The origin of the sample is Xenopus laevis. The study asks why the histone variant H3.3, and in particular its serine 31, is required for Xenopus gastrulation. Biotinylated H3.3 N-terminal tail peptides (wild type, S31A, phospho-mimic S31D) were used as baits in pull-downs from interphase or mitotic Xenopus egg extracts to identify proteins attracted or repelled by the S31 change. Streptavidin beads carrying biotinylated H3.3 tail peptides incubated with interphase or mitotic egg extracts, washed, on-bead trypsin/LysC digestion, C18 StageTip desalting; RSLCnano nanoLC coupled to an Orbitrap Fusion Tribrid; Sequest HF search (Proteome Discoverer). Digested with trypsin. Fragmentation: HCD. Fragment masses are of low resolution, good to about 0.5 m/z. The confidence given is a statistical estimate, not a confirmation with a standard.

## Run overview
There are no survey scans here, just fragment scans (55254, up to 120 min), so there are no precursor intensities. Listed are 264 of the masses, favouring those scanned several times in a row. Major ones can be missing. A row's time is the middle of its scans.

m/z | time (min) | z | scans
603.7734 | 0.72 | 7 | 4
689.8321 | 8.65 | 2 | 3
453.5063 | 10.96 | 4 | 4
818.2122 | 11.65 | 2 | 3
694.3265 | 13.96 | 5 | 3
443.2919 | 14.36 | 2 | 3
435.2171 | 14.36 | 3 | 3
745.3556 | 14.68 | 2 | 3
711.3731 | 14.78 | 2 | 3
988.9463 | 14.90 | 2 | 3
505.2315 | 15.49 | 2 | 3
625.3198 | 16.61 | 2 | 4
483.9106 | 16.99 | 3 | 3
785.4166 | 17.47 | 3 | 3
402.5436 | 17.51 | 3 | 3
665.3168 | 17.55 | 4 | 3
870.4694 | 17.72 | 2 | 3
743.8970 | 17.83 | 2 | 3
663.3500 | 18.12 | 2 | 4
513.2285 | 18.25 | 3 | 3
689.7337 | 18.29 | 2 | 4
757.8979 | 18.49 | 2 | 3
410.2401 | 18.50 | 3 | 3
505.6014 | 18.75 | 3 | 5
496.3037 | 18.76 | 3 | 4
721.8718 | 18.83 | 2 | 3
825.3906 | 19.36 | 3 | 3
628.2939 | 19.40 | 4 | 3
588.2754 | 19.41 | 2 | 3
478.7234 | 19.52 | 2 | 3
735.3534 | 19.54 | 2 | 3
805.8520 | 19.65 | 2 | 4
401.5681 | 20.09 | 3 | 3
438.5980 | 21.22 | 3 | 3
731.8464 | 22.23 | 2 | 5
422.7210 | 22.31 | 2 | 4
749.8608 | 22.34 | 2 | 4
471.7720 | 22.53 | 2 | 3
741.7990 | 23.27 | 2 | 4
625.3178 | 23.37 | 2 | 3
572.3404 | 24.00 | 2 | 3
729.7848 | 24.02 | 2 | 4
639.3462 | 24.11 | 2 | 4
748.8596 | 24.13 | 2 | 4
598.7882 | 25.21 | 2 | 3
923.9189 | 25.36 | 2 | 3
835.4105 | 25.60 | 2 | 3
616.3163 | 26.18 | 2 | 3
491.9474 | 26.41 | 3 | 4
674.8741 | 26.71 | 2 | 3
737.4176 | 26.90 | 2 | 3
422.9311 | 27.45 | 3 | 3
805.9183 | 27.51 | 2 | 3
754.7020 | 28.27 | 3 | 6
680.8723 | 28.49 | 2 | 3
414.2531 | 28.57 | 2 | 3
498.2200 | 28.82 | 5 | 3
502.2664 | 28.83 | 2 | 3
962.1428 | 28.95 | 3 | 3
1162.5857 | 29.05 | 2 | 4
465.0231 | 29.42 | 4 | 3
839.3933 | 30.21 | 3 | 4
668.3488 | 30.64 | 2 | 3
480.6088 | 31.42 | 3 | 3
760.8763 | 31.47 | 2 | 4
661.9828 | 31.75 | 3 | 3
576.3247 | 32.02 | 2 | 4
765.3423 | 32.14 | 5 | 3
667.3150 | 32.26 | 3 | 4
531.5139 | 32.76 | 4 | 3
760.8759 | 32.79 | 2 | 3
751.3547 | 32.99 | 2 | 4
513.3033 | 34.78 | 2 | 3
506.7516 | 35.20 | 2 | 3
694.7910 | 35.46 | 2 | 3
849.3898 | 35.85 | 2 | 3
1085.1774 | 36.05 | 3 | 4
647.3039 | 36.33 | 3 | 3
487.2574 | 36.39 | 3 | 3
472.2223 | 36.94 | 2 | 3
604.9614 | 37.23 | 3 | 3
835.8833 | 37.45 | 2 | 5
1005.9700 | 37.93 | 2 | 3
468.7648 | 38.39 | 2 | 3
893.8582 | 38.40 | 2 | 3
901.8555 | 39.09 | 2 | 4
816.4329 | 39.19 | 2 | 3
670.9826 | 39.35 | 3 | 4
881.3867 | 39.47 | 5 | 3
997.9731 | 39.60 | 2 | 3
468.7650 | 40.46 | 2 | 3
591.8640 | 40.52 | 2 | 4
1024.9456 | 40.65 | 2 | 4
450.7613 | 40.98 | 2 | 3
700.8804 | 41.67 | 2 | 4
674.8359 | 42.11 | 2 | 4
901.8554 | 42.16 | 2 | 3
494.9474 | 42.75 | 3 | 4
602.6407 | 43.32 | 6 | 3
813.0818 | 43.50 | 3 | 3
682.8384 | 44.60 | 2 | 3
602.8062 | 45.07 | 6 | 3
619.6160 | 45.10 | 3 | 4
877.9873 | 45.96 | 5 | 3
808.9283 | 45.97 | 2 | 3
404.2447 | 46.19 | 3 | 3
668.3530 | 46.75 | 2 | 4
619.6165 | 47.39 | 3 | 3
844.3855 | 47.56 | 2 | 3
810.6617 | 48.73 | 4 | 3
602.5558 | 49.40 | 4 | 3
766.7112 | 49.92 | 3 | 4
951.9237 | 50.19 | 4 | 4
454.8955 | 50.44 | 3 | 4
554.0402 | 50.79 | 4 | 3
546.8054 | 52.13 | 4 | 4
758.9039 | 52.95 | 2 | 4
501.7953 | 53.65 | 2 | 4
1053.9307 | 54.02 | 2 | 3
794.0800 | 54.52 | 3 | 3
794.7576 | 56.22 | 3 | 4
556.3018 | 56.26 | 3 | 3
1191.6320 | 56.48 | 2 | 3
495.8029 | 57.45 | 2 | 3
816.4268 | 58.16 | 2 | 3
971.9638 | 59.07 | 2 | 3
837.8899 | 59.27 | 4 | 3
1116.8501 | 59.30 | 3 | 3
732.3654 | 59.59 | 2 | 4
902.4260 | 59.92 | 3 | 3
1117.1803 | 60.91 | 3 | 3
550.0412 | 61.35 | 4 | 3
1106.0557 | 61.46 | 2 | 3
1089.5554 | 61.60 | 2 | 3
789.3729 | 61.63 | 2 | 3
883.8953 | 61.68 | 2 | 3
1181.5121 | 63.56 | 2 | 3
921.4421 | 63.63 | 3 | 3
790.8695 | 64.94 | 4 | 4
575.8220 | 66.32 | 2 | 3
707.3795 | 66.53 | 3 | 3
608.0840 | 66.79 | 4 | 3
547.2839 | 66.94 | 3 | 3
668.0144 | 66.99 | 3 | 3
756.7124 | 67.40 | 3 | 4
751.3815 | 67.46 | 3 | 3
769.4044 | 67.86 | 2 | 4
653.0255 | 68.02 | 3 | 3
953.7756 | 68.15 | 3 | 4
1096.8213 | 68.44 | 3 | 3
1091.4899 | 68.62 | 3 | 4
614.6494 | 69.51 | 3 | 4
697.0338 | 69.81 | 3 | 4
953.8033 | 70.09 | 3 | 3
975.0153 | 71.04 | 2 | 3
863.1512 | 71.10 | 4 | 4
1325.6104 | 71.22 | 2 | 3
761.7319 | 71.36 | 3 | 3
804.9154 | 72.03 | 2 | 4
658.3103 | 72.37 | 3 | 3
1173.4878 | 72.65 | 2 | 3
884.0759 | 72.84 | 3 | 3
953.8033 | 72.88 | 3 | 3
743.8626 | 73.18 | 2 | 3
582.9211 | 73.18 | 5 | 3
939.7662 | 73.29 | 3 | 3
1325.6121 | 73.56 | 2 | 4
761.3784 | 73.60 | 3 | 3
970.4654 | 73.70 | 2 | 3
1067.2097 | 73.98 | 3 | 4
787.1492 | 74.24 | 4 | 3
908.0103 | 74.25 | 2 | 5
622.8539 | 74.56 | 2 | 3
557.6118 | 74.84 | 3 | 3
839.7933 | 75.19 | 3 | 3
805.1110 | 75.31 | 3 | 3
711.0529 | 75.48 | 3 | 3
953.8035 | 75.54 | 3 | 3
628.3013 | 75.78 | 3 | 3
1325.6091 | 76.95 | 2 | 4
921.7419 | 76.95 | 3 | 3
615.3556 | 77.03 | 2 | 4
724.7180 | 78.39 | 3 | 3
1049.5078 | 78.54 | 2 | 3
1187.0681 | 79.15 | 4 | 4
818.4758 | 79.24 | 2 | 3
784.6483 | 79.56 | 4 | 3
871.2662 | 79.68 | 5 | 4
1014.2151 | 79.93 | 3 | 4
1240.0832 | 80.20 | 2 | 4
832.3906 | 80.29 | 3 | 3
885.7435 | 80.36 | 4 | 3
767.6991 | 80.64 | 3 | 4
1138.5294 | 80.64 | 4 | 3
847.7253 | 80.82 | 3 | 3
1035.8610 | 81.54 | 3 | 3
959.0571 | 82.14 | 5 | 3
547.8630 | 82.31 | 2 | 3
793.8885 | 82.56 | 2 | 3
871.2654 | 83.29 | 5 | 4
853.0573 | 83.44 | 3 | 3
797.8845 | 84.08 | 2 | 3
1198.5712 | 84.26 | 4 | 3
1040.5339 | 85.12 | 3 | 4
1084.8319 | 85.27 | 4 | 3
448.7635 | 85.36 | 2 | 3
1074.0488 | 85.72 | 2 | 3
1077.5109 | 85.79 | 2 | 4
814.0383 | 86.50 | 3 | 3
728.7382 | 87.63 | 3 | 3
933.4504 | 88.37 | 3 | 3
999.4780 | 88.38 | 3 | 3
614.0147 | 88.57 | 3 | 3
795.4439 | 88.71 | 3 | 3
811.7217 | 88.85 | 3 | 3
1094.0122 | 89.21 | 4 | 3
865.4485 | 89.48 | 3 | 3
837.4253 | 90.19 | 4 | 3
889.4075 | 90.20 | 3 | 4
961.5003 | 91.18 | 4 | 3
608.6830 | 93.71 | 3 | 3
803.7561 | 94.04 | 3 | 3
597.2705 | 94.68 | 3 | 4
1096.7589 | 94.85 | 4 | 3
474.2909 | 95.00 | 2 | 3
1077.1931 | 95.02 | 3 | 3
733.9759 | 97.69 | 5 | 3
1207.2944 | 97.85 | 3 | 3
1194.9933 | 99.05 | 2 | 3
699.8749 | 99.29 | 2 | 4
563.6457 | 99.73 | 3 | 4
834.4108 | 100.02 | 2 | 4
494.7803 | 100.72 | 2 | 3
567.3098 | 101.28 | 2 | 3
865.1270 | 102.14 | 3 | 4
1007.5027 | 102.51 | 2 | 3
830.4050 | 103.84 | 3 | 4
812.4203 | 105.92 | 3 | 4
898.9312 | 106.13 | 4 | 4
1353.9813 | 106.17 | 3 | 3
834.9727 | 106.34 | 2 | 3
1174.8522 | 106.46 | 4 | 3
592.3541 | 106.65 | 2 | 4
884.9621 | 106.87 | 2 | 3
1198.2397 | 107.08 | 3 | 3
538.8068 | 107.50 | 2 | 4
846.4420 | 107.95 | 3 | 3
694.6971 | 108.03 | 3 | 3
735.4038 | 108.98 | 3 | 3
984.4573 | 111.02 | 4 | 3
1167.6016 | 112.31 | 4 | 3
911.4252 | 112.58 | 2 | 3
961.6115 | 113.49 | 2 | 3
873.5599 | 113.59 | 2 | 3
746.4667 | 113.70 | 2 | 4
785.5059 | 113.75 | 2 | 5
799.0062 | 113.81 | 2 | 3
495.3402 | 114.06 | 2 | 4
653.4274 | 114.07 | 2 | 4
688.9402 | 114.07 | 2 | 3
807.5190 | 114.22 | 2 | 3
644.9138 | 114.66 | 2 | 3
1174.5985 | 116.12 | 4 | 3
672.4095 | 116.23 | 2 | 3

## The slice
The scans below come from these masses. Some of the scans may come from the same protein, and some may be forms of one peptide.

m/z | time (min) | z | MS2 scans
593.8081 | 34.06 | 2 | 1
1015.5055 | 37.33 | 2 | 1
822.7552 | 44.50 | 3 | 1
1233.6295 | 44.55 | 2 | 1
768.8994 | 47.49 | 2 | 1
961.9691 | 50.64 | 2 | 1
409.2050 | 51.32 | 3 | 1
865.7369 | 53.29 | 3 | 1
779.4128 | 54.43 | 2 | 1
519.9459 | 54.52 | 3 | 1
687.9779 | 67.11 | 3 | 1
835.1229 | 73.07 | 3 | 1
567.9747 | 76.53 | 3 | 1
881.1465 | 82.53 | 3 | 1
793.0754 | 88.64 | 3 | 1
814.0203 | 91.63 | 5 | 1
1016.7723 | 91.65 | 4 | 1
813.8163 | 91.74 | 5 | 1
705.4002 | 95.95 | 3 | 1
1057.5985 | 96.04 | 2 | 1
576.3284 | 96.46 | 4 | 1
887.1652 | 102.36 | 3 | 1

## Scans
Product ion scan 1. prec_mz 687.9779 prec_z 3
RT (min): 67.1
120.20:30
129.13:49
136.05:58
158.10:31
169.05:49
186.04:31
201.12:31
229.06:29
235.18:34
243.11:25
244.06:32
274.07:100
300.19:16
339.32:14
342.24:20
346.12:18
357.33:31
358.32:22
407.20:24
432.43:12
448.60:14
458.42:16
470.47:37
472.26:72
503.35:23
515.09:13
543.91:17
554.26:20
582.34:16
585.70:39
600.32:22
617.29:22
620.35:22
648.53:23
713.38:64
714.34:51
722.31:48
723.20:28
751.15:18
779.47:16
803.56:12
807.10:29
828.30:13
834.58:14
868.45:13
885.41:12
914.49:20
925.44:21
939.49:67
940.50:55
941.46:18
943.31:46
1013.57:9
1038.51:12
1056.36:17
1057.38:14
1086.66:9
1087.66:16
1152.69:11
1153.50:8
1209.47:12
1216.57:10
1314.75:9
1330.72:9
What each peak is: 274.07 (y(3) +PAS) | 914.49 (y(17) 2+) | 235.18 (b(2) +HP) | 244.06 (b(4) 2+ +HD) | 600.32 (b(5) +I) | 713.38 (b(6) +I) | 357.33 (b(6) 2+) | 828.30 (b(7) +D) | 472.26 (b(8) 2+ +D) | 1056.36 (b(9) +I) | 585.70 (b(10) 2+ +N) | 1314.75 (b(12) +SG) | 722.31 (b(13) 2+ +E) | 582.34 (b(5)-H2O) | 925.44 (b(8)-H2O) | 1038.51 (b(9)-H2O) | 620.35 (b(11)-H2O 2+) | 834.58 (b(15)-H2O 2+) | 943.31 (b(8) or b(17) 2+) | 1057.38 (b(9) iso1)
Proposed peptides:
* HPHDIIDDINSGELECPAS | 0.99

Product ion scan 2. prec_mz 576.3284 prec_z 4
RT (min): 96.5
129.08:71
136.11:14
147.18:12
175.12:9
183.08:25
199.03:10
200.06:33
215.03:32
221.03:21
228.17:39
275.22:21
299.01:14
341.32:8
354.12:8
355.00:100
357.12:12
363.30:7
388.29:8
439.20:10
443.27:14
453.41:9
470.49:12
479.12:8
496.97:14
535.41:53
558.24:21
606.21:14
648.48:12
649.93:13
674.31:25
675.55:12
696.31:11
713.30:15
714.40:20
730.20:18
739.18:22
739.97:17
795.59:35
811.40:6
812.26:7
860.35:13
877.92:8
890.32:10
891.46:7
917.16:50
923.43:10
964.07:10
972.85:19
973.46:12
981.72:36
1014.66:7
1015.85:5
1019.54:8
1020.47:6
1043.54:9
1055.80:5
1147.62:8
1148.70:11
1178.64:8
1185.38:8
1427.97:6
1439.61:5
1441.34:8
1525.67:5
What each peak is: 147.18 (y(1) +K) | 275.22 (y(2) +K) | 388.29 (y(3) +L) | 535.41 (y(4) +F) | 648.48 (y(5) +I) | 1019.54 (y(8) +EEL) | 1147.62 (y(9) +K) | 674.31 (y(11) 2+ +SL) | 739.18 (y(12) 2+ +E) | 795.59 (y(13) 2+ +I) | 860.35 (y(14) 2+ +E) | 917.16 (y(15) 2+ +N) | 981.72 (y(16) 2+ +E) | 228.17 (b(2) +LN) | 341.32 (b(3) +L) | 470.49 (b(4) +E) | 713.30 (b(6) +NE) | 1014.66 (b(17) 2+) | 129.08 (y(1)-H2O) | 730.20 (y(12)-H2O 2+) | 696.31 (b(6)-NH3) | 200.06 (a(2)) | 1020.47 (y(8) iso1)
Proposed peptides:
* LNLENEIESLKEELIFLKK | 0.99

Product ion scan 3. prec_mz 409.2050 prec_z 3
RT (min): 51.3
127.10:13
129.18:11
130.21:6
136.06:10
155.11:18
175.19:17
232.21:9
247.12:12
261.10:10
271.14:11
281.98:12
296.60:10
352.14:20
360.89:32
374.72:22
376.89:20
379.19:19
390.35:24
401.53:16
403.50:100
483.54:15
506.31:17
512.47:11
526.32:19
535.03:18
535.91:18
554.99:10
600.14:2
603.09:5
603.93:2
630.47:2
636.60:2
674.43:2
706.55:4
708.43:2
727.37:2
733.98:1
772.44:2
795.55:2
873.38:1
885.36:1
What each peak is: none made
Proposed peptides: no peptide assigned

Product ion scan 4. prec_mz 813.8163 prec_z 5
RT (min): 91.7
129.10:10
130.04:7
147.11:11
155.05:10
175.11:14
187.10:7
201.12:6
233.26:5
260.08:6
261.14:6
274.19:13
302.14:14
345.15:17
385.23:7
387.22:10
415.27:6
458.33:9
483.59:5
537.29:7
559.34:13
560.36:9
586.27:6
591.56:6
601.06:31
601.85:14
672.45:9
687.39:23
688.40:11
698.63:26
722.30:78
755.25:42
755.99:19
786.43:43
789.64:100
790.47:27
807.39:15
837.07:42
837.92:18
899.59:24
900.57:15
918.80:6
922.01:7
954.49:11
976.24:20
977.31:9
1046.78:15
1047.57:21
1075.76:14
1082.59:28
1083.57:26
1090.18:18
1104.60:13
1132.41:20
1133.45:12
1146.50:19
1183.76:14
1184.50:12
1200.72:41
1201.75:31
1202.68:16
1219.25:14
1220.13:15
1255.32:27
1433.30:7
What each peak is: none made
Proposed peptides: no peptide assigned

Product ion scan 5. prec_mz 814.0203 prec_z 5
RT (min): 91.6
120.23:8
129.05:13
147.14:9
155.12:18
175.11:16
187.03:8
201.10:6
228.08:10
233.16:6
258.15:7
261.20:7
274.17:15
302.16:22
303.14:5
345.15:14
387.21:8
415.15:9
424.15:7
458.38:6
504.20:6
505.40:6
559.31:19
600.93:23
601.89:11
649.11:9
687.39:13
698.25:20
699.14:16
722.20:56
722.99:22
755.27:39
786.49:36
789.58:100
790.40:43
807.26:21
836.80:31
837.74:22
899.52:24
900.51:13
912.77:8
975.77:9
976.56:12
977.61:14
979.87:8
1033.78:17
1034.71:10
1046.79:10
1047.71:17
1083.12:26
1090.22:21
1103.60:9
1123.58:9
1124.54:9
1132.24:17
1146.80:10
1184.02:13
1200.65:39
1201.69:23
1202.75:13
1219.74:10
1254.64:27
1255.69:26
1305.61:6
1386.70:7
What each peak is: 175.11 (y(1) +R) | 274.17 (y(2) +V) | 345.15 (y(3) +A) | 458.38 (y(4) +L) | 559.31 (y(5) +T) | 687.39 (y(6) +Q) | 786.49 (y(7) +V) | 899.52 (y(8) +I) | 1103.60 (y(10) +GF) | 1200.65 (y(11) +P) | 600.93 (y(11) 2+) | 1386.70 (y(13) +GE) | 424.15 (b(5)) | 722.20 (b(21) 3+) | 1132.24 (b(22) 2+ +V) | 755.27 (b(22) 3+) | 789.58 (b(23) 3+ +C) | 1254.64 (b(25) 2+ +AA) | 836.80 (b(25) 3+) | 912.77 (b(28) 3+ +VAG) | 977.61 (y(20)-H2O 2+) | 155.12 (b(2)-H2O) | 1046.79 (y(9) or b(20) 2+) | 1184.02 (b(23) 2+ or y(25)-H2O 2+) | 120.23 (imm(F)) | 900.51 (y(8) iso1) | 1201.69 (y(11) iso1)
Proposed peptides:
* ATGGHIITVEDHYREGGIGEAVCAAVAGEPGFIVQTLAVR with an M+2 precursor | 0.99

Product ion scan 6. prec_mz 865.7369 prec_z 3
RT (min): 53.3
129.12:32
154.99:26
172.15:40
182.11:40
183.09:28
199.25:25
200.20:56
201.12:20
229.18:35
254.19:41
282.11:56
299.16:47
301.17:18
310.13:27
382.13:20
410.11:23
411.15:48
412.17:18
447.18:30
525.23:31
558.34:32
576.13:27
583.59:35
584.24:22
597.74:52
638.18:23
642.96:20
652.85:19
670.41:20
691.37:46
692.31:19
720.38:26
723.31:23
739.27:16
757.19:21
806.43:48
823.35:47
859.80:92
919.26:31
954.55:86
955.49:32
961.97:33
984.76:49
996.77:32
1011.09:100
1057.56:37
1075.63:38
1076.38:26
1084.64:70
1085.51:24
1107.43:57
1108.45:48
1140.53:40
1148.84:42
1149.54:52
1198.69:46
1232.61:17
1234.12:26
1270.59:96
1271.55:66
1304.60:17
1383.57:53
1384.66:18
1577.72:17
What each peak is: 310.13 (y(2) +YK) | 447.18 (y(3) +H) | 576.13 (y(4) +E) | 691.37 (y(5) +D) | 806.43 (y(6) +D) | 919.26 (y(7) +I) | 1107.43 (y(9) +ST) | 1270.59 (y(10) +Y) | 1383.57 (y(11) +I) | 1577.72 (y(13) +GH) | 954.55 (y(16) 2+ +SNE) | 1084.64 (y(18) 2+ +FL) | 1148.84 (y(19) 2+ +E) | 1198.69 (y(20) 2+ +V) | 1234.12 (y(21) 2+ +A) | 823.35 (y(21) 3+) | 200.20 (b(2) +QA) | 299.16 (b(3) +V) | 129.12 (y(1)-H2O) | 182.11 (b(2)-H2O) | 410.11 (b(4)-H2O) | 670.41 (b(6)-H2O) | 1057.56 (b(10)-H2O) | 172.15 (a(2)) | 859.80 (p-H2O 3+) | 1108.45 (y(9) iso1) | 1271.55 (y(10) iso1) | 1384.66 (y(11) iso1)
Proposed peptides:
* QAVEFLSNEGHIYSTIDDEHYK | 0.99

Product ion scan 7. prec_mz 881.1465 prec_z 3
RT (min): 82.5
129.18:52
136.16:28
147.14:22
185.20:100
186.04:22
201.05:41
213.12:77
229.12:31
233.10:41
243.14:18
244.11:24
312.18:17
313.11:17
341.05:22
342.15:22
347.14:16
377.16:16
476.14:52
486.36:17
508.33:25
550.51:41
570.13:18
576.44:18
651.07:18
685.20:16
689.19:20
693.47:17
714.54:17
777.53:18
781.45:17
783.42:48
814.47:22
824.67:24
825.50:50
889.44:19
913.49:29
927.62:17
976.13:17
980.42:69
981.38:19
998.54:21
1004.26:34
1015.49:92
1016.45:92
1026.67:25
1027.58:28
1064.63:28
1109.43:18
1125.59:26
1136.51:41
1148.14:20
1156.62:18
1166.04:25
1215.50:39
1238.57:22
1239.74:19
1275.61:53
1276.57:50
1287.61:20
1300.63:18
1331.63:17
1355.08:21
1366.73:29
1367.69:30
What each peak is: 147.14 (y(1) +K) | 347.14 (y(3) +AE) | 1015.49 (y(9)) | 508.33 (y(9) 2+) | 1275.61 (y(11) +PY) | 927.62 (y(16) 2+) | 1166.04 (y(20) 2+) | 777.53 (y(20) 3+) | 1215.50 (y(21) 2+ +V) | 213.12 (b(2) +VI) | 312.18 (b(3) +V) | 889.44 (b(8)) | 1125.59 (b(10) +HV) | 1238.57 (b(11) +L) | 1366.73 (b(12) +Q) | 913.49 (b(16) 2+) | 1148.14 (b(20) 2+) | 693.47 (y(12)-H2O 2+) | 1156.62 (y(20)-H2O 2+) | 185.20 (a(2)) | 998.54 (a(9) or y(9)-NH3) | 136.16 (imm(Y)) | 1239.74 (b(11) iso1) | 1276.57 (y(11) iso1) | 1367.69 (b(12) iso1)
Proposed peptides:
* VIVETVFTHVLQPYPTQITQAEK | 0.99

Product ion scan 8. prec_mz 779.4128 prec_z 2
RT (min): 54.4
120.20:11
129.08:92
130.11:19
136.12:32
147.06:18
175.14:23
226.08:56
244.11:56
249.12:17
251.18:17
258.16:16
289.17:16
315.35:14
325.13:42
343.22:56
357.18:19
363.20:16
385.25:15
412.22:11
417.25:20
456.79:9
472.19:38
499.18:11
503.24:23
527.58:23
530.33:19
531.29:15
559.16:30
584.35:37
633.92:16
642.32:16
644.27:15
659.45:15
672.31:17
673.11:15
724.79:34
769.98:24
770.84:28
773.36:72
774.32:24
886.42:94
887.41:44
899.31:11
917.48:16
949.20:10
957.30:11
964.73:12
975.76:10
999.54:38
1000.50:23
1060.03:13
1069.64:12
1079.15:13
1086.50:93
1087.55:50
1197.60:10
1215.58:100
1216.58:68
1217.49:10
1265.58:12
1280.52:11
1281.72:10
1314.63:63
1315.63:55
What each peak is: 175.14 (y(1) +R) | 289.17 (y(2) +N) | 417.25 (y(3) +Q) | 530.33 (y(4) +I) | 659.45 (y(5) +E) | 773.36 (y(6) +N) | 886.42 (y(7) +I) | 999.54 (y(8) +I) | 1086.50 (y(9) +S) | 1215.58 (y(10) +E) | 1314.63 (y(11) +V) | 244.11 (b(2) +DK) | 343.22 (b(3) +V) | 472.19 (b(4) +E) | 559.16 (b(5) +S) | 672.31 (b(6) +I) | 899.31 (b(8) +IN) | 642.32 (y(5)-NH3) | 1197.60 (y(10)-H2O) | 226.08 (b(2)-H2O) | 325.13 (b(3)-H2O) | 644.27 (a(6)) | 774.32 (y(6) iso1) | 887.41 (y(7) iso1) | 1000.50 (y(8) iso1) | 1087.55 (y(9) iso1) | 1216.58 (y(10) iso1) | 1315.63 (y(11) iso1)
Proposed peptides:
* DKVESIINEIQNR | 0.99

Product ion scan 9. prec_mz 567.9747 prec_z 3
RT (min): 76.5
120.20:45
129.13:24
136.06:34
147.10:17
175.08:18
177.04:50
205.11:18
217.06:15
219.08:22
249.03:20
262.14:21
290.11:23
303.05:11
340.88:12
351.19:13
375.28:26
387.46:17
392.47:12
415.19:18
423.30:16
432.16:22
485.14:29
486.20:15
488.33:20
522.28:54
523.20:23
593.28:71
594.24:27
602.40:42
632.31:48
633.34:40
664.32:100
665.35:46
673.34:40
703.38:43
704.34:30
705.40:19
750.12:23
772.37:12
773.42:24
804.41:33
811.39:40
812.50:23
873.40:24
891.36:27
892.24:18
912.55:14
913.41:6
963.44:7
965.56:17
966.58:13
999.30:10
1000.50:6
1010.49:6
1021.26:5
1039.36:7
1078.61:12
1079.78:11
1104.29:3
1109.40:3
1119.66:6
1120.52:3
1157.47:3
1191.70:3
What each peak is: 175.08 (y(1) +R) | 262.14 (y(2) +S) | 375.28 (y(3) +L) | 522.28 (y(4) +F) | 593.28 (y(5) +A) | 664.32 (y(6) +A) | 811.39 (y(7) +F) | 912.55 (y(8) +T) | 485.14 (b(5)) | 632.31 (b(6) +F) | 703.38 (b(7) +A) | 891.36 (b(9) +ST) | 1109.40 (b(11) +FA) | 772.37 (b(8)-H2O) | 873.40 (b(9)-H2O) | 1010.49 (a(10)) | 120.20 (imm(F)) | 523.20 (y(4) iso1) | 594.24 (y(5) iso1) | 665.35 (y(6) iso1) | 812.50 (y(7) iso1) | 892.24 (b(9) iso1) | 913.41 (y(8) iso1)
Proposed peptides:
* GRTVAFASTFAAFLSR | 0.99

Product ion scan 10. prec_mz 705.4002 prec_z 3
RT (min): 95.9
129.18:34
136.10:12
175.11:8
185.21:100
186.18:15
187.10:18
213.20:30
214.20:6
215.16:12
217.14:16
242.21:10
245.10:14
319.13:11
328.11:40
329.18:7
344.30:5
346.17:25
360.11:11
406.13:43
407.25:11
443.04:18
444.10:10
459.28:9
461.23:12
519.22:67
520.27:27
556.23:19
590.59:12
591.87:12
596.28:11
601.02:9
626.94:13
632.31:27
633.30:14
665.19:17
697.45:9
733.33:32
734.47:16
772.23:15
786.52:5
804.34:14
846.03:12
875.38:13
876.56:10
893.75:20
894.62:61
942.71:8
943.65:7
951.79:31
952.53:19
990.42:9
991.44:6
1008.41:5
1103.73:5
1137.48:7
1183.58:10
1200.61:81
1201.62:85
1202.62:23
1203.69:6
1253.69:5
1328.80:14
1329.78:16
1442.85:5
What each peak is: 175.11 (y(1) +R) | 319.13 (y(3) +SG) | 406.13 (y(4) +S) | 519.22 (y(5) +L) | 632.31 (y(6) +I) | 733.33 (y(7) +T) | 804.34 (y(8) +A) | 875.38 (y(9) +A) | 990.42 (y(10) +D) | 1103.73 (y(11) +L) | 1200.61 (y(12) +P) | 601.02 (y(12) 2+) | 1328.80 (y(13) +K) | 665.19 (y(13) 2+) | 772.23 (y(15) 2+ +TI) | 596.28 (y(17) 3+ +PF) | 951.79 (y(18) 2+ +D) | 1008.41 (y(19) 2+ +I) | 213.20 (b(2) +VI) | 328.11 (b(3) +D) | 1183.58 (y(12)-NH3) | 591.87 (y(12)-H2O 2+) | 185.21 (a(2)) | 407.25 (y(4) iso1) | 520.27 (y(5) iso1) | 633.30 (y(6) iso1) | 734.47 (y(7) iso1) | 991.44 (y(10) iso1)
Proposed peptides:
* VIDPFTIKPLDAATILSSGR | 0.99

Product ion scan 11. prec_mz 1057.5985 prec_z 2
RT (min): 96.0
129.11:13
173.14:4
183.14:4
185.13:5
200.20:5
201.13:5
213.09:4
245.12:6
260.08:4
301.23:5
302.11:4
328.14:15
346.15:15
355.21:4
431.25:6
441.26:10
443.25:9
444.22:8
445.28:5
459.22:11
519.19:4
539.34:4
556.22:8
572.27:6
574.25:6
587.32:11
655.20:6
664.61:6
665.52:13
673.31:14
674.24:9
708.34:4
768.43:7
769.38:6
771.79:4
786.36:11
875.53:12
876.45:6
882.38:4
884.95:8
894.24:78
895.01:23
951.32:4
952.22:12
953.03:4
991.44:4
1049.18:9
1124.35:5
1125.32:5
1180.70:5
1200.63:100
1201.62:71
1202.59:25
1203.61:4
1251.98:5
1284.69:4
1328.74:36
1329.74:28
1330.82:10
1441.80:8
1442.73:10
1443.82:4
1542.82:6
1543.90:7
The same neutral mass as scan 10, in a different charge state and at about the same time. Shared peaks include that scan's b(2), b(3), y(5), y(9), y(12) and y(13).
What each peak is: 519.19 (y(5)) | 875.53 (y(9)) | 1200.63 (y(12) +PLD) | 1328.74 (y(13) +K) | 1441.80 (y(14) +I) | 1542.82 (y(15) +T) | 894.24 (y(17) 2+ +PF) | 213.09 (b(2) +VI) | 328.14 (b(3) +D) | 572.27 (b(5) +PF) | 673.31 (b(6) +T) | 786.36 (b(7) +I) | 301.23 (y(3)-H2O) | 884.95 (y(17)-H2O 2+) | 655.20 (b(6)-H2O) | 768.43 (b(7)-H2O) | 185.13 (a(2)) | 876.45 (y(9) iso1) | 1201.62 (y(12) iso1) | 1329.74 (y(13) iso1) | 1543.90 (y(15) iso1)
Proposed peptides:
* VIDPFTIKPLDAATILSSGR | 0.90

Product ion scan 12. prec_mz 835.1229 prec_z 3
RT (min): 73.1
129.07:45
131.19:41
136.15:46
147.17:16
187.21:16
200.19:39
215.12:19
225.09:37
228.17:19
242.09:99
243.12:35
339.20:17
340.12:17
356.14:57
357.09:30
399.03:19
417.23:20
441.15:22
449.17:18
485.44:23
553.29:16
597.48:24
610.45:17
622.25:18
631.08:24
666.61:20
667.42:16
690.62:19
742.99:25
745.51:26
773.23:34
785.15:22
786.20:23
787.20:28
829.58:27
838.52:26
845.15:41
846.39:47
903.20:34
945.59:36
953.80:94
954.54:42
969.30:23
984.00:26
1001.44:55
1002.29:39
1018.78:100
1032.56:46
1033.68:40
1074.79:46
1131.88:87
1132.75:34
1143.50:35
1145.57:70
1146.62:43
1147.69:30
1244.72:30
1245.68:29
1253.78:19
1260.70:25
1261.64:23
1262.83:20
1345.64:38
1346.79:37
What each peak is: 147.17 (y(1) +K) | 846.39 (y(7)) | 945.59 (y(8) +V) | 1032.56 (y(9) +S) | 1145.57 (y(10) +L) | 1244.72 (y(11) +V) | 1345.64 (y(12) +T) | 449.17 (y(12) 3+) | 787.20 (y(14) 2+ +NL) | 903.20 (y(16) 2+ +MT) | 953.80 (y(17) 2+ +T) | 1074.79 (y(19) 2+ +LE) | 1131.88 (y(20) 2+ +N) | 242.09 (b(2) +LQ) | 356.14 (b(3) +N) | 829.58 (b(15) 2+) | 129.07 (y(1)-H2O) | 225.09 (b(2)-NH3) | 339.20 (b(3)-NH3) | 1146.62 (y(10) iso1) | 1245.68 (y(11) iso1) | 1346.79 (y(12) iso1)
Proposed peptides:
* LQNLETMTNLTVLSVQSNRLTK | 0.99

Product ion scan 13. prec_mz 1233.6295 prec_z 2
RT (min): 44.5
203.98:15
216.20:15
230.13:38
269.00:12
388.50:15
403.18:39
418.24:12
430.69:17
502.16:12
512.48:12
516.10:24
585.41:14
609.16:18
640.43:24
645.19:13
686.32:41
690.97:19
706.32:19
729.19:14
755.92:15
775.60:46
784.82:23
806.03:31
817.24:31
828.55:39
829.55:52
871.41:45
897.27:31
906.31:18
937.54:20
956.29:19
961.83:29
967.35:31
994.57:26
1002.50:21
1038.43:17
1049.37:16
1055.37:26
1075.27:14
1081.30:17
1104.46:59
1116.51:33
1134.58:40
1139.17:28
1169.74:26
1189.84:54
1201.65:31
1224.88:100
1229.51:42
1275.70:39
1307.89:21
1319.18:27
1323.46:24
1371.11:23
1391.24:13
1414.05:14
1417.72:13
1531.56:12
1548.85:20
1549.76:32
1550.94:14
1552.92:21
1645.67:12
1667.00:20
What each peak is: 403.18 (y(4)) | 516.10 (y(5) +I) | 645.19 (y(6) +E) | 1049.37 (y(9) +EKF) | 1275.70 (y(11) +PE) | 729.19 (b(7)) | 828.55 (b(8) +V) | 1104.46 (b(10) +IY) | 1417.72 (b(13) +SPE) | 640.43 (b(6)-H2O) | 1224.88 (p-H2O 2+)
Proposed peptides:
* TSRPDTAVIYSPEEKFEIGQAK | 0.90

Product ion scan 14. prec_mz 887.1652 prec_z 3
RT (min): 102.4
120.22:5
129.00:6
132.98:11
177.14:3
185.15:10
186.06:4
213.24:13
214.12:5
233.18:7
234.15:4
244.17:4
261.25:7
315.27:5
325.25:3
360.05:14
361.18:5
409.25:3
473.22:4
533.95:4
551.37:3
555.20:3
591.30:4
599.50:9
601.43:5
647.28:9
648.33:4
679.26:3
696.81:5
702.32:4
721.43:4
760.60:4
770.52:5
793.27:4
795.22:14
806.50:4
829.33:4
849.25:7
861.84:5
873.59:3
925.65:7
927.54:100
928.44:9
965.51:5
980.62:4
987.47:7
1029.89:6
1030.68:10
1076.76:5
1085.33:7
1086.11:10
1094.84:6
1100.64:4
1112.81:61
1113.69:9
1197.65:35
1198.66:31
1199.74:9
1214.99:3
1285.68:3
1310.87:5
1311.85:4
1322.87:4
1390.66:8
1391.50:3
What each peak is: 647.28 (y(6)) | 873.59 (y(8) +LI) | 987.47 (y(9) +N) | 1100.64 (y(10) +L) | 1197.65 (y(11) +P) | 599.50 (y(11) 2+) | 1310.87 (y(12) +I) | 1029.89 (y(21) 2+) | 213.24 (b(2) +VL) | 360.05 (b(3) +F) | 473.22 (b(4) +L) | 601.43 (b(5) +Q) | 129.00 (y(1)-H2O) | 185.15 (a(2)) | 361.18 (b(3) iso1) | 648.33 (y(6) iso1) | 1198.66 (y(11) iso1) | 1311.85 (y(12) iso1)
Proposed peptides:
* VLFLQGGGSGQFSAIPLNLIGLKDSK | 0.90

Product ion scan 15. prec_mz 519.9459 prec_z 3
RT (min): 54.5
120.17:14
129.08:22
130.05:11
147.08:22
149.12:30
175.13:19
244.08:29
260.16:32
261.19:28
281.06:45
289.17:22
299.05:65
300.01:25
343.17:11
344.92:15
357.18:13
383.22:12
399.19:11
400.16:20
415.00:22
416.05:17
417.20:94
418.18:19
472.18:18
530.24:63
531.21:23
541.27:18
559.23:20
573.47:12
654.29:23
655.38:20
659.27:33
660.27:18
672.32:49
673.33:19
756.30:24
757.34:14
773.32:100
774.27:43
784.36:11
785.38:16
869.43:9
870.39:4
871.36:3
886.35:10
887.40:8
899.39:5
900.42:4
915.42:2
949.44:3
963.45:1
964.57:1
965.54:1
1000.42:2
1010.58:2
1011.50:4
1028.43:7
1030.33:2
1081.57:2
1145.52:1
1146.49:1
The same neutral mass as scan 8, in a different charge state and at about the same time. Shared peaks include that scan's b(8), y(1), y(2), y(3), y(4), y(5), y(6) and y(7).
What each peak is: 175.13 (y(1) +R) | 289.17 (y(2) +N) | 417.20 (y(3) +Q) | 530.24 (y(4) +I) | 659.27 (y(5) +E) | 773.32 (y(6) +N) | 886.35 (y(7) +I) | 244.08 (b(2) +DK) | 343.17 (b(3) +V) | 472.18 (b(4) +E) | 559.23 (b(5) +S) | 672.32 (b(6) +I) | 785.38 (b(7) +I) | 899.39 (b(8) +N) | 1028.43 (b(9) +E) | 399.19 (y(3)-H2O) | 400.16 (y(3)-NH3) | 756.30 (y(6)-NH3) | 869.43 (y(7)-NH3) | 541.27 (b(5)-H2O) | 654.29 (b(6)-H2O) | 1011.50 (b(9)-NH3) | 418.18 (y(3) iso1) | 531.21 (y(4) iso1) | 660.27 (y(5) iso1) | 673.33 (b(6) iso1) | 757.34 (y(6)-NH3 iso1) | 774.27 (y(6) iso1) | 870.39 (y(7)-NH3 iso1)
Proposed peptides:
* DKVESIINEIQNR | 0.99

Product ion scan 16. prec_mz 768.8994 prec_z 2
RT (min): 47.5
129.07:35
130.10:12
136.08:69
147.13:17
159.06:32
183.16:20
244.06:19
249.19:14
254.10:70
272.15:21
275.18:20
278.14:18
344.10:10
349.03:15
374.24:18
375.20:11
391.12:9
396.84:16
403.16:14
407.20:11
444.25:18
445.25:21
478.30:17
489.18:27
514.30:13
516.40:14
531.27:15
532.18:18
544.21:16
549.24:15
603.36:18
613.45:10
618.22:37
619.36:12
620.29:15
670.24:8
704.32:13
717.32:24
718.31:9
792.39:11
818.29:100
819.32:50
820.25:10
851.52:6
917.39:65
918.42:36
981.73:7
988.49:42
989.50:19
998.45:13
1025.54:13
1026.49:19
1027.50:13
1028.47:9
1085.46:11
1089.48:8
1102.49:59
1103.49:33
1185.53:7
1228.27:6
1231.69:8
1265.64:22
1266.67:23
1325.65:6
What each peak is: 147.13 (y(1) +K) | 275.18 (y(2) +Q) | 374.24 (y(3) +V) | 489.18 (y(4) +D) | 618.22 (y(5) +E) | 717.32 (y(6) +V) | 818.29 (y(7) +T) | 917.39 (y(8) +V) | 988.49 (y(9) +A) | 1102.49 (y(10) +N) | 1265.64 (y(11) +Y) | 159.06 (b(2) +AS) | 272.15 (b(3) +L) | 549.24 (b(5) +YN) | 620.29 (b(6) +A) | 129.07 (y(1)-H2O) | 1085.46 (y(10)-NH3) | 254.10 (b(3)-H2O) | 531.27 (b(5)-H2O) | 532.18 (b(5)-NH3) | 603.36 (b(6)-NH3) | 244.06 (a(3)) | 407.20 (a(4)) | 792.39 (a(8)) | 136.08 (imm(Y)) | 619.36 (y(5) iso1) | 718.31 (y(6) iso1) | 819.32 (y(7) iso1) | 918.42 (y(8) iso1) | 989.50 (y(9) iso1) | 1103.49 (y(10) iso1)
Proposed peptides:
* ASLYNAVTVEDVQK | 0.99

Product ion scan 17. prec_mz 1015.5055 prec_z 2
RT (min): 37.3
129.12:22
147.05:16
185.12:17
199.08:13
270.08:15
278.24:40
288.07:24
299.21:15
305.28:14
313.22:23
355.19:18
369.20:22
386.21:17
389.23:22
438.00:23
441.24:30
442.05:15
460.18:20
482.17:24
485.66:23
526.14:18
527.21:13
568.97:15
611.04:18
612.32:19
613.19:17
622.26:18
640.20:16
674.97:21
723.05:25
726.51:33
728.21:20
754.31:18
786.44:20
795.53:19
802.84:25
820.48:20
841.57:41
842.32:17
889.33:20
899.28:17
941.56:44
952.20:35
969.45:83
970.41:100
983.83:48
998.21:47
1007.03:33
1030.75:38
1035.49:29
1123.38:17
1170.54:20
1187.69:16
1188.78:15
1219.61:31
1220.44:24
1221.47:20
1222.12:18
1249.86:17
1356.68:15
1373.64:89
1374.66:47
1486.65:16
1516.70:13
What each peak is: 147.05 (y(1) +K) | 278.24 (y(2) +M) | 441.24 (y(3) +Y) | 1035.49 (y(8)) | 1373.64 (y(11) +PLQ) | 723.05 (y(12) 2+ +A) | 299.21 (b(3) +LGQ) | 386.21 (b(4) +S) | 754.31 (b(8)) | 795.53 (b(15) 2+) | 129.12 (y(1)-H2O) | 1356.68 (y(11)-NH3) | 369.20 (b(4)-NH3) | 640.20 (b(7)-NH3) | 1374.66 (y(11) iso1)
Proposed peptides:
* LGQSEAAPLQHQTDIYMK | 0.99

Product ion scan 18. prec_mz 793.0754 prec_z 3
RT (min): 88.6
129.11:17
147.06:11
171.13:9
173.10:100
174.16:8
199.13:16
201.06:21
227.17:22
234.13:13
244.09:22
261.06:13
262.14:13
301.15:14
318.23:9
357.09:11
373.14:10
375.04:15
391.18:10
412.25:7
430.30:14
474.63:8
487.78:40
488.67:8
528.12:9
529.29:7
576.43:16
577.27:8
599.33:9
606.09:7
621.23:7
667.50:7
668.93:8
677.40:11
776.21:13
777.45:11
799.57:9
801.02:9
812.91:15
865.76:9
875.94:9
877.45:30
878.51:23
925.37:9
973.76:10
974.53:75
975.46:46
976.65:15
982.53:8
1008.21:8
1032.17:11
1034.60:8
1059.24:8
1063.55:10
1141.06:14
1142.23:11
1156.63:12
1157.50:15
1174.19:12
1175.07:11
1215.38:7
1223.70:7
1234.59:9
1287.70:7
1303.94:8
What each peak is: 147.06 (y(1) +K) | 576.43 (y(5)) | 677.40 (y(6) +T) | 776.21 (y(7) +V) | 974.53 (y(9) +PT) | 487.78 (y(9) 2+) | 925.37 (y(17) 2+) | 227.17 (b(2) +LL) | 528.12 (b(5) +EGD) | 129.11 (y(1)-H2O) | 621.23 (y(12)-H2O 2+) | 799.57 (y(15)-H2O 2+) | 1287.70 (b(12)-NH3) | 199.13 (a(2)) | 877.45 (y(8) or b(8)) | 577.27 (y(5) iso1) | 975.46 (y(9) iso1)
Proposed peptides:
* LLEGDSFDLQDAVPTVTTQTVK | 0.90

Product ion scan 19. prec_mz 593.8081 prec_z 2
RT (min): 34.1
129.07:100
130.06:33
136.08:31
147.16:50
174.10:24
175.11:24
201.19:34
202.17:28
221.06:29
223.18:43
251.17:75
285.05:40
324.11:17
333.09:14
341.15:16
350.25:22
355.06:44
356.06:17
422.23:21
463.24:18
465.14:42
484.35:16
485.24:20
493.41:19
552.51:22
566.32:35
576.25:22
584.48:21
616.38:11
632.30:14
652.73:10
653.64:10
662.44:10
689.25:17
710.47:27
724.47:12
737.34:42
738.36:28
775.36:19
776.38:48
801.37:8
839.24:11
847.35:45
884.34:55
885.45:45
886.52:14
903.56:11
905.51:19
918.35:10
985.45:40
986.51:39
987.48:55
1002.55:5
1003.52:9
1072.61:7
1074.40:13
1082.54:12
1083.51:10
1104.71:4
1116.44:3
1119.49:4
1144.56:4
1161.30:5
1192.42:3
What each peak is: 147.16 (y(1) +K) | 422.23 (y(3) +FK) | 737.34 (y(6) +SDI) | 884.34 (y(7) +F) | 985.45 (y(8) +T) | 493.41 (y(8) 2+) | 1072.61 (y(9) +S) | 129.07 (y(1)-H2O) | 632.30 (y(5)-H2O) | 484.35 (y(8)-H2O 2+) | 285.05 (b(3)-H2O) | 174.10 (a(2))
Proposed peptides:
* NSTFSDIFKK | 0.95

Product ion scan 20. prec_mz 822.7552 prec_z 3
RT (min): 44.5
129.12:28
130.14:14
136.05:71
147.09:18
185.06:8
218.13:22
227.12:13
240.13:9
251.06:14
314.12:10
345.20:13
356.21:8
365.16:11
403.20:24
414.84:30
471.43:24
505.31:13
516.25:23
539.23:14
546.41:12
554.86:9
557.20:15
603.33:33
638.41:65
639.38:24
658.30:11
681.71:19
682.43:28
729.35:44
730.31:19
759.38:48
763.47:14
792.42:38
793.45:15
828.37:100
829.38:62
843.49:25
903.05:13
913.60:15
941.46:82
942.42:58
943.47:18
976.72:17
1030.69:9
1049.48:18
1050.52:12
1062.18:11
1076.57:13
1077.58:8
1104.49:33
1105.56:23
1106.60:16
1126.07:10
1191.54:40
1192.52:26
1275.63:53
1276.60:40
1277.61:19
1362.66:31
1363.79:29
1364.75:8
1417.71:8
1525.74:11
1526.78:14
Same neutral mass as scan 13, at another charge and at about the same time. Shared peaks include that scan's b(7), b(8), b(10), b(13), y(4), y(5), y(9) and y(11).
What each peak is: 147.09 (y(1) +K) | 218.13 (y(2) +A) | 403.20 (y(4) +GQ) | 516.25 (y(5) +I) | 792.42 (y(7) +FE) | 1049.48 (y(9) +EK) | 1275.63 (y(11) +PE) | 638.41 (y(11) 2+) | 1362.66 (y(12) +S) | 681.71 (y(12) 2+) | 1525.74 (y(13) +Y) | 763.47 (y(13) 2+) | 345.20 (b(3) +TSR) | 557.20 (b(5) +PD) | 658.30 (b(6) +T) | 729.35 (b(7) +A) | 365.16 (b(7) 2+) | 828.37 (b(8) +V) | 414.84 (b(8) 2+) | 941.46 (b(9) +I) | 471.43 (b(9) 2+) | 1104.49 (b(10) +Y) | 1191.54 (b(11) +S) | 1417.71 (b(13) +PE) | 129.12 (y(1)-H2O) | 539.23 (b(5)-H2O) | 1076.57 (a(10)) | 136.05 (imm(Y)) | 730.31 (b(7) iso1) | 793.45 (y(7) iso1) | 829.38 (b(8) iso1) | 942.42 (b(9) iso1) | 1050.52 (y(9) iso1) | 1105.56 (b(10) iso1) | 1192.52 (b(11) iso1) | 1276.60 (y(11) iso1) | 1363.79 (y(12) iso1)
Proposed peptides:
* TSRPDTAVIYSPEEKFEIGQAK | 0.99

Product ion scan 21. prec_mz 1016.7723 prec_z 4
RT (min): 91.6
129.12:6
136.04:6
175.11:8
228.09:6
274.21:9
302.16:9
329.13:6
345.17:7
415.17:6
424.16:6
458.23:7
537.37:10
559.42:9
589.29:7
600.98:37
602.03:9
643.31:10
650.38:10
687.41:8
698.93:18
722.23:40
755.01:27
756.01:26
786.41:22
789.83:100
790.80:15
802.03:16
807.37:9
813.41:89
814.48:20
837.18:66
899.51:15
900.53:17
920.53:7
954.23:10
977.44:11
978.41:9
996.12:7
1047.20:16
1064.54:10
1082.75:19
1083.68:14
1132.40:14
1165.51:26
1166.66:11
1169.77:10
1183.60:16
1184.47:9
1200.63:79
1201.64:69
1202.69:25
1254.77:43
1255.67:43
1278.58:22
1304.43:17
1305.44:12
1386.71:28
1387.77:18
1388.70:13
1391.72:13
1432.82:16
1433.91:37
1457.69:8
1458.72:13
What each peak is: 175.11 (y(1) +R) | 274.21 (y(2) +V) | 345.17 (y(3) +A) | 458.23 (y(4) +L) | 559.42 (y(5) +T) | 687.41 (y(6) +Q) | 786.41 (y(7) +V) | 899.51 (y(8) +I) | 1200.63 (y(11) +PGF) | 600.98 (y(11) 2+) | 1386.71 (y(13) +GE) | 1457.69 (y(14) +A) | 424.16 (b(5)) | 537.37 (b(6) +I) | 650.38 (b(7) +I) | 954.23 (b(18) 2+) | 1047.20 (b(20) 2+ +GE) | 1082.75 (b(21) 2+ +A) | 722.23 (b(21) 3+) | 1132.40 (b(22) 2+ +V) | 789.83 (b(23) 3+ +C) | 813.41 (b(24) 3+ +A) | 1254.77 (b(25) 2+ +A) | 837.18 (b(25) 3+) | 1304.43 (b(26) 2+ +V) | 1432.82 (b(29) 2+ +AGE) | 977.44 (y(20)-H2O 2+) | 1183.60 (b(23) 2+ or y(11)-NH3) | 136.04 (imm(Y)) | 1201.64 (y(11) iso1) | 1387.77 (y(13) iso1)
Proposed peptides:
* ATGGHIITVEDHYREGGIGEAVCAAVAGEPGFIVQTLAVR | 0.99

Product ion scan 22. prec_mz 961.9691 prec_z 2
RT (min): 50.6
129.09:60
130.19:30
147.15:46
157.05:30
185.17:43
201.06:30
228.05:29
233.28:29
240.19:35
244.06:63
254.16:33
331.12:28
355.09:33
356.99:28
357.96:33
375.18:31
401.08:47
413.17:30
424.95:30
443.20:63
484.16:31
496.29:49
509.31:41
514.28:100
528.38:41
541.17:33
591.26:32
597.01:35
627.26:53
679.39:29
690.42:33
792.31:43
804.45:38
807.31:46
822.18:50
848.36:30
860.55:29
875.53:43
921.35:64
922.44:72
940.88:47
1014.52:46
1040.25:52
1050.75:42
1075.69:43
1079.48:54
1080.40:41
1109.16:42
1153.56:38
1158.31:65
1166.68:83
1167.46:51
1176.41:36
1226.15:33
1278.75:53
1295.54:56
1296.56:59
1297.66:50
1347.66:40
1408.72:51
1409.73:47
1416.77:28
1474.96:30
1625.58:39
What each peak is: 147.15 (y(1) +K) | 375.18 (y(3) +EV) | 591.26 (y(5) +SE) | 807.31 (y(7) +SE) | 921.35 (y(8) +N) | 1079.48 (y(10) +GT) | 1166.68 (y(11) +S) | 1295.54 (y(12) +E) | 1408.72 (y(13) +L) | 185.17 (b(2) +AL) | 514.28 (b(5) +ISE) | 627.26 (b(6) +L) | 129.09 (y(1)-H2O) | 228.05 (y(2)-H2O) | 860.55 (y(16)-H2O 2+) | 496.29 (b(5)-H2O) | 157.05 (a(2)) | 1080.40 (y(10) iso1) | 1409.73 (y(13) iso1)
Proposed peptides:
* ALISELESGTNSESEEVK with an M+1 precursor | 0.98

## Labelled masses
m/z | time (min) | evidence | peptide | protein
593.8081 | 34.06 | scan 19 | NSTFSDIFKK | tktl2.L
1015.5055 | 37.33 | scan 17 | LGQSEAAPLQHQTDIYMK | tktl2.L
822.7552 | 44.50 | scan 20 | TSRPDTAVIYSPEEKFEIGQAK | tktl2.L
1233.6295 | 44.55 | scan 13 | TSRPDTAVIYSPEEKFEIGQAK | tktl2.L
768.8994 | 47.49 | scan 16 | ASLYNAVTVEDVQK | psat1.L
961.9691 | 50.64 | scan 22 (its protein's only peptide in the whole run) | ALISELESGTNSESEEVK with an M+1 precursor | von Willebrand factor A domain-containing protein 5A (A0A974DWS4) (rests on one peptide)
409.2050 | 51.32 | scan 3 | not assigned | -
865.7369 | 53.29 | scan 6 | QAVEFLSNEGHIYSTIDDEHYK | rpa2-a
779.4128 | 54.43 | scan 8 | DKVESIINEIQNR | tktl2.L
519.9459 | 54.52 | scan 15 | DKVESIINEIQNR | tktl2.L
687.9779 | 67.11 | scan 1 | HPHDIIDDINSGELECPAS | rpl12.S
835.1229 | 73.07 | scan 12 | LQNLETMTNLTVLSVQSNRLTK | ppp1r7.L
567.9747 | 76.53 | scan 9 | GRTVAFASTFAAFLSR | tktl2.L
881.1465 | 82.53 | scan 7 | VIVETVFTHVLQPYPTQITQAEK | rpn1.S
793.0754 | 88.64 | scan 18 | LLEGDSFDLQDAVPTVTTQTVK | krt18-b (or a close relative)
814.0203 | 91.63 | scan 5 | ATGGHIITVEDHYREGGIGEAVCAAVAGEPGFIVQTLAVR with an M+2 precursor | tktl2.L
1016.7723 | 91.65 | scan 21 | ATGGHIITVEDHYREGGIGEAVCAAVAGEPGFIVQTLAVR | tktl2.L
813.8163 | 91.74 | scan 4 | not assigned | -
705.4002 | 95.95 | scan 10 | VIDPFTIKPLDAATILSSGR | tktl2.L
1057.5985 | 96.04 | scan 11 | VIDPFTIKPLDAATILSSGR | tktl2.L
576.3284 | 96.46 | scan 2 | LNLENEIESLKEELIFLKK | krt18-b (or a close relative)
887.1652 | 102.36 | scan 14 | VLFLQGGGSGQFSAIPLNLIGLKDSK | psat1.L

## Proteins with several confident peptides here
- Scans 2 and 18: 2 peptides of Keratin, type I cytoskeletal 18-B (krt18-b, Q7SY65). These scans cover residues 199-217 and 385-406 of its 432 residues.
- Scans 5, 8, 9, 10, 11, 13, 15, 17, 19, 20 and 21: 7 peptides of transketolase (tktl2.L, Q9I8J7). These scans cover residues 187-204, 268-280, 347-356, 383-398, 475-496 and 534-593 of its 625 residues.
- Scans 14 and 16: 2 peptides of Phosphoserine aminotransferase (psat1.L, Q640D3). These scans cover residues 72-97 and 343-356 of its 369 residues.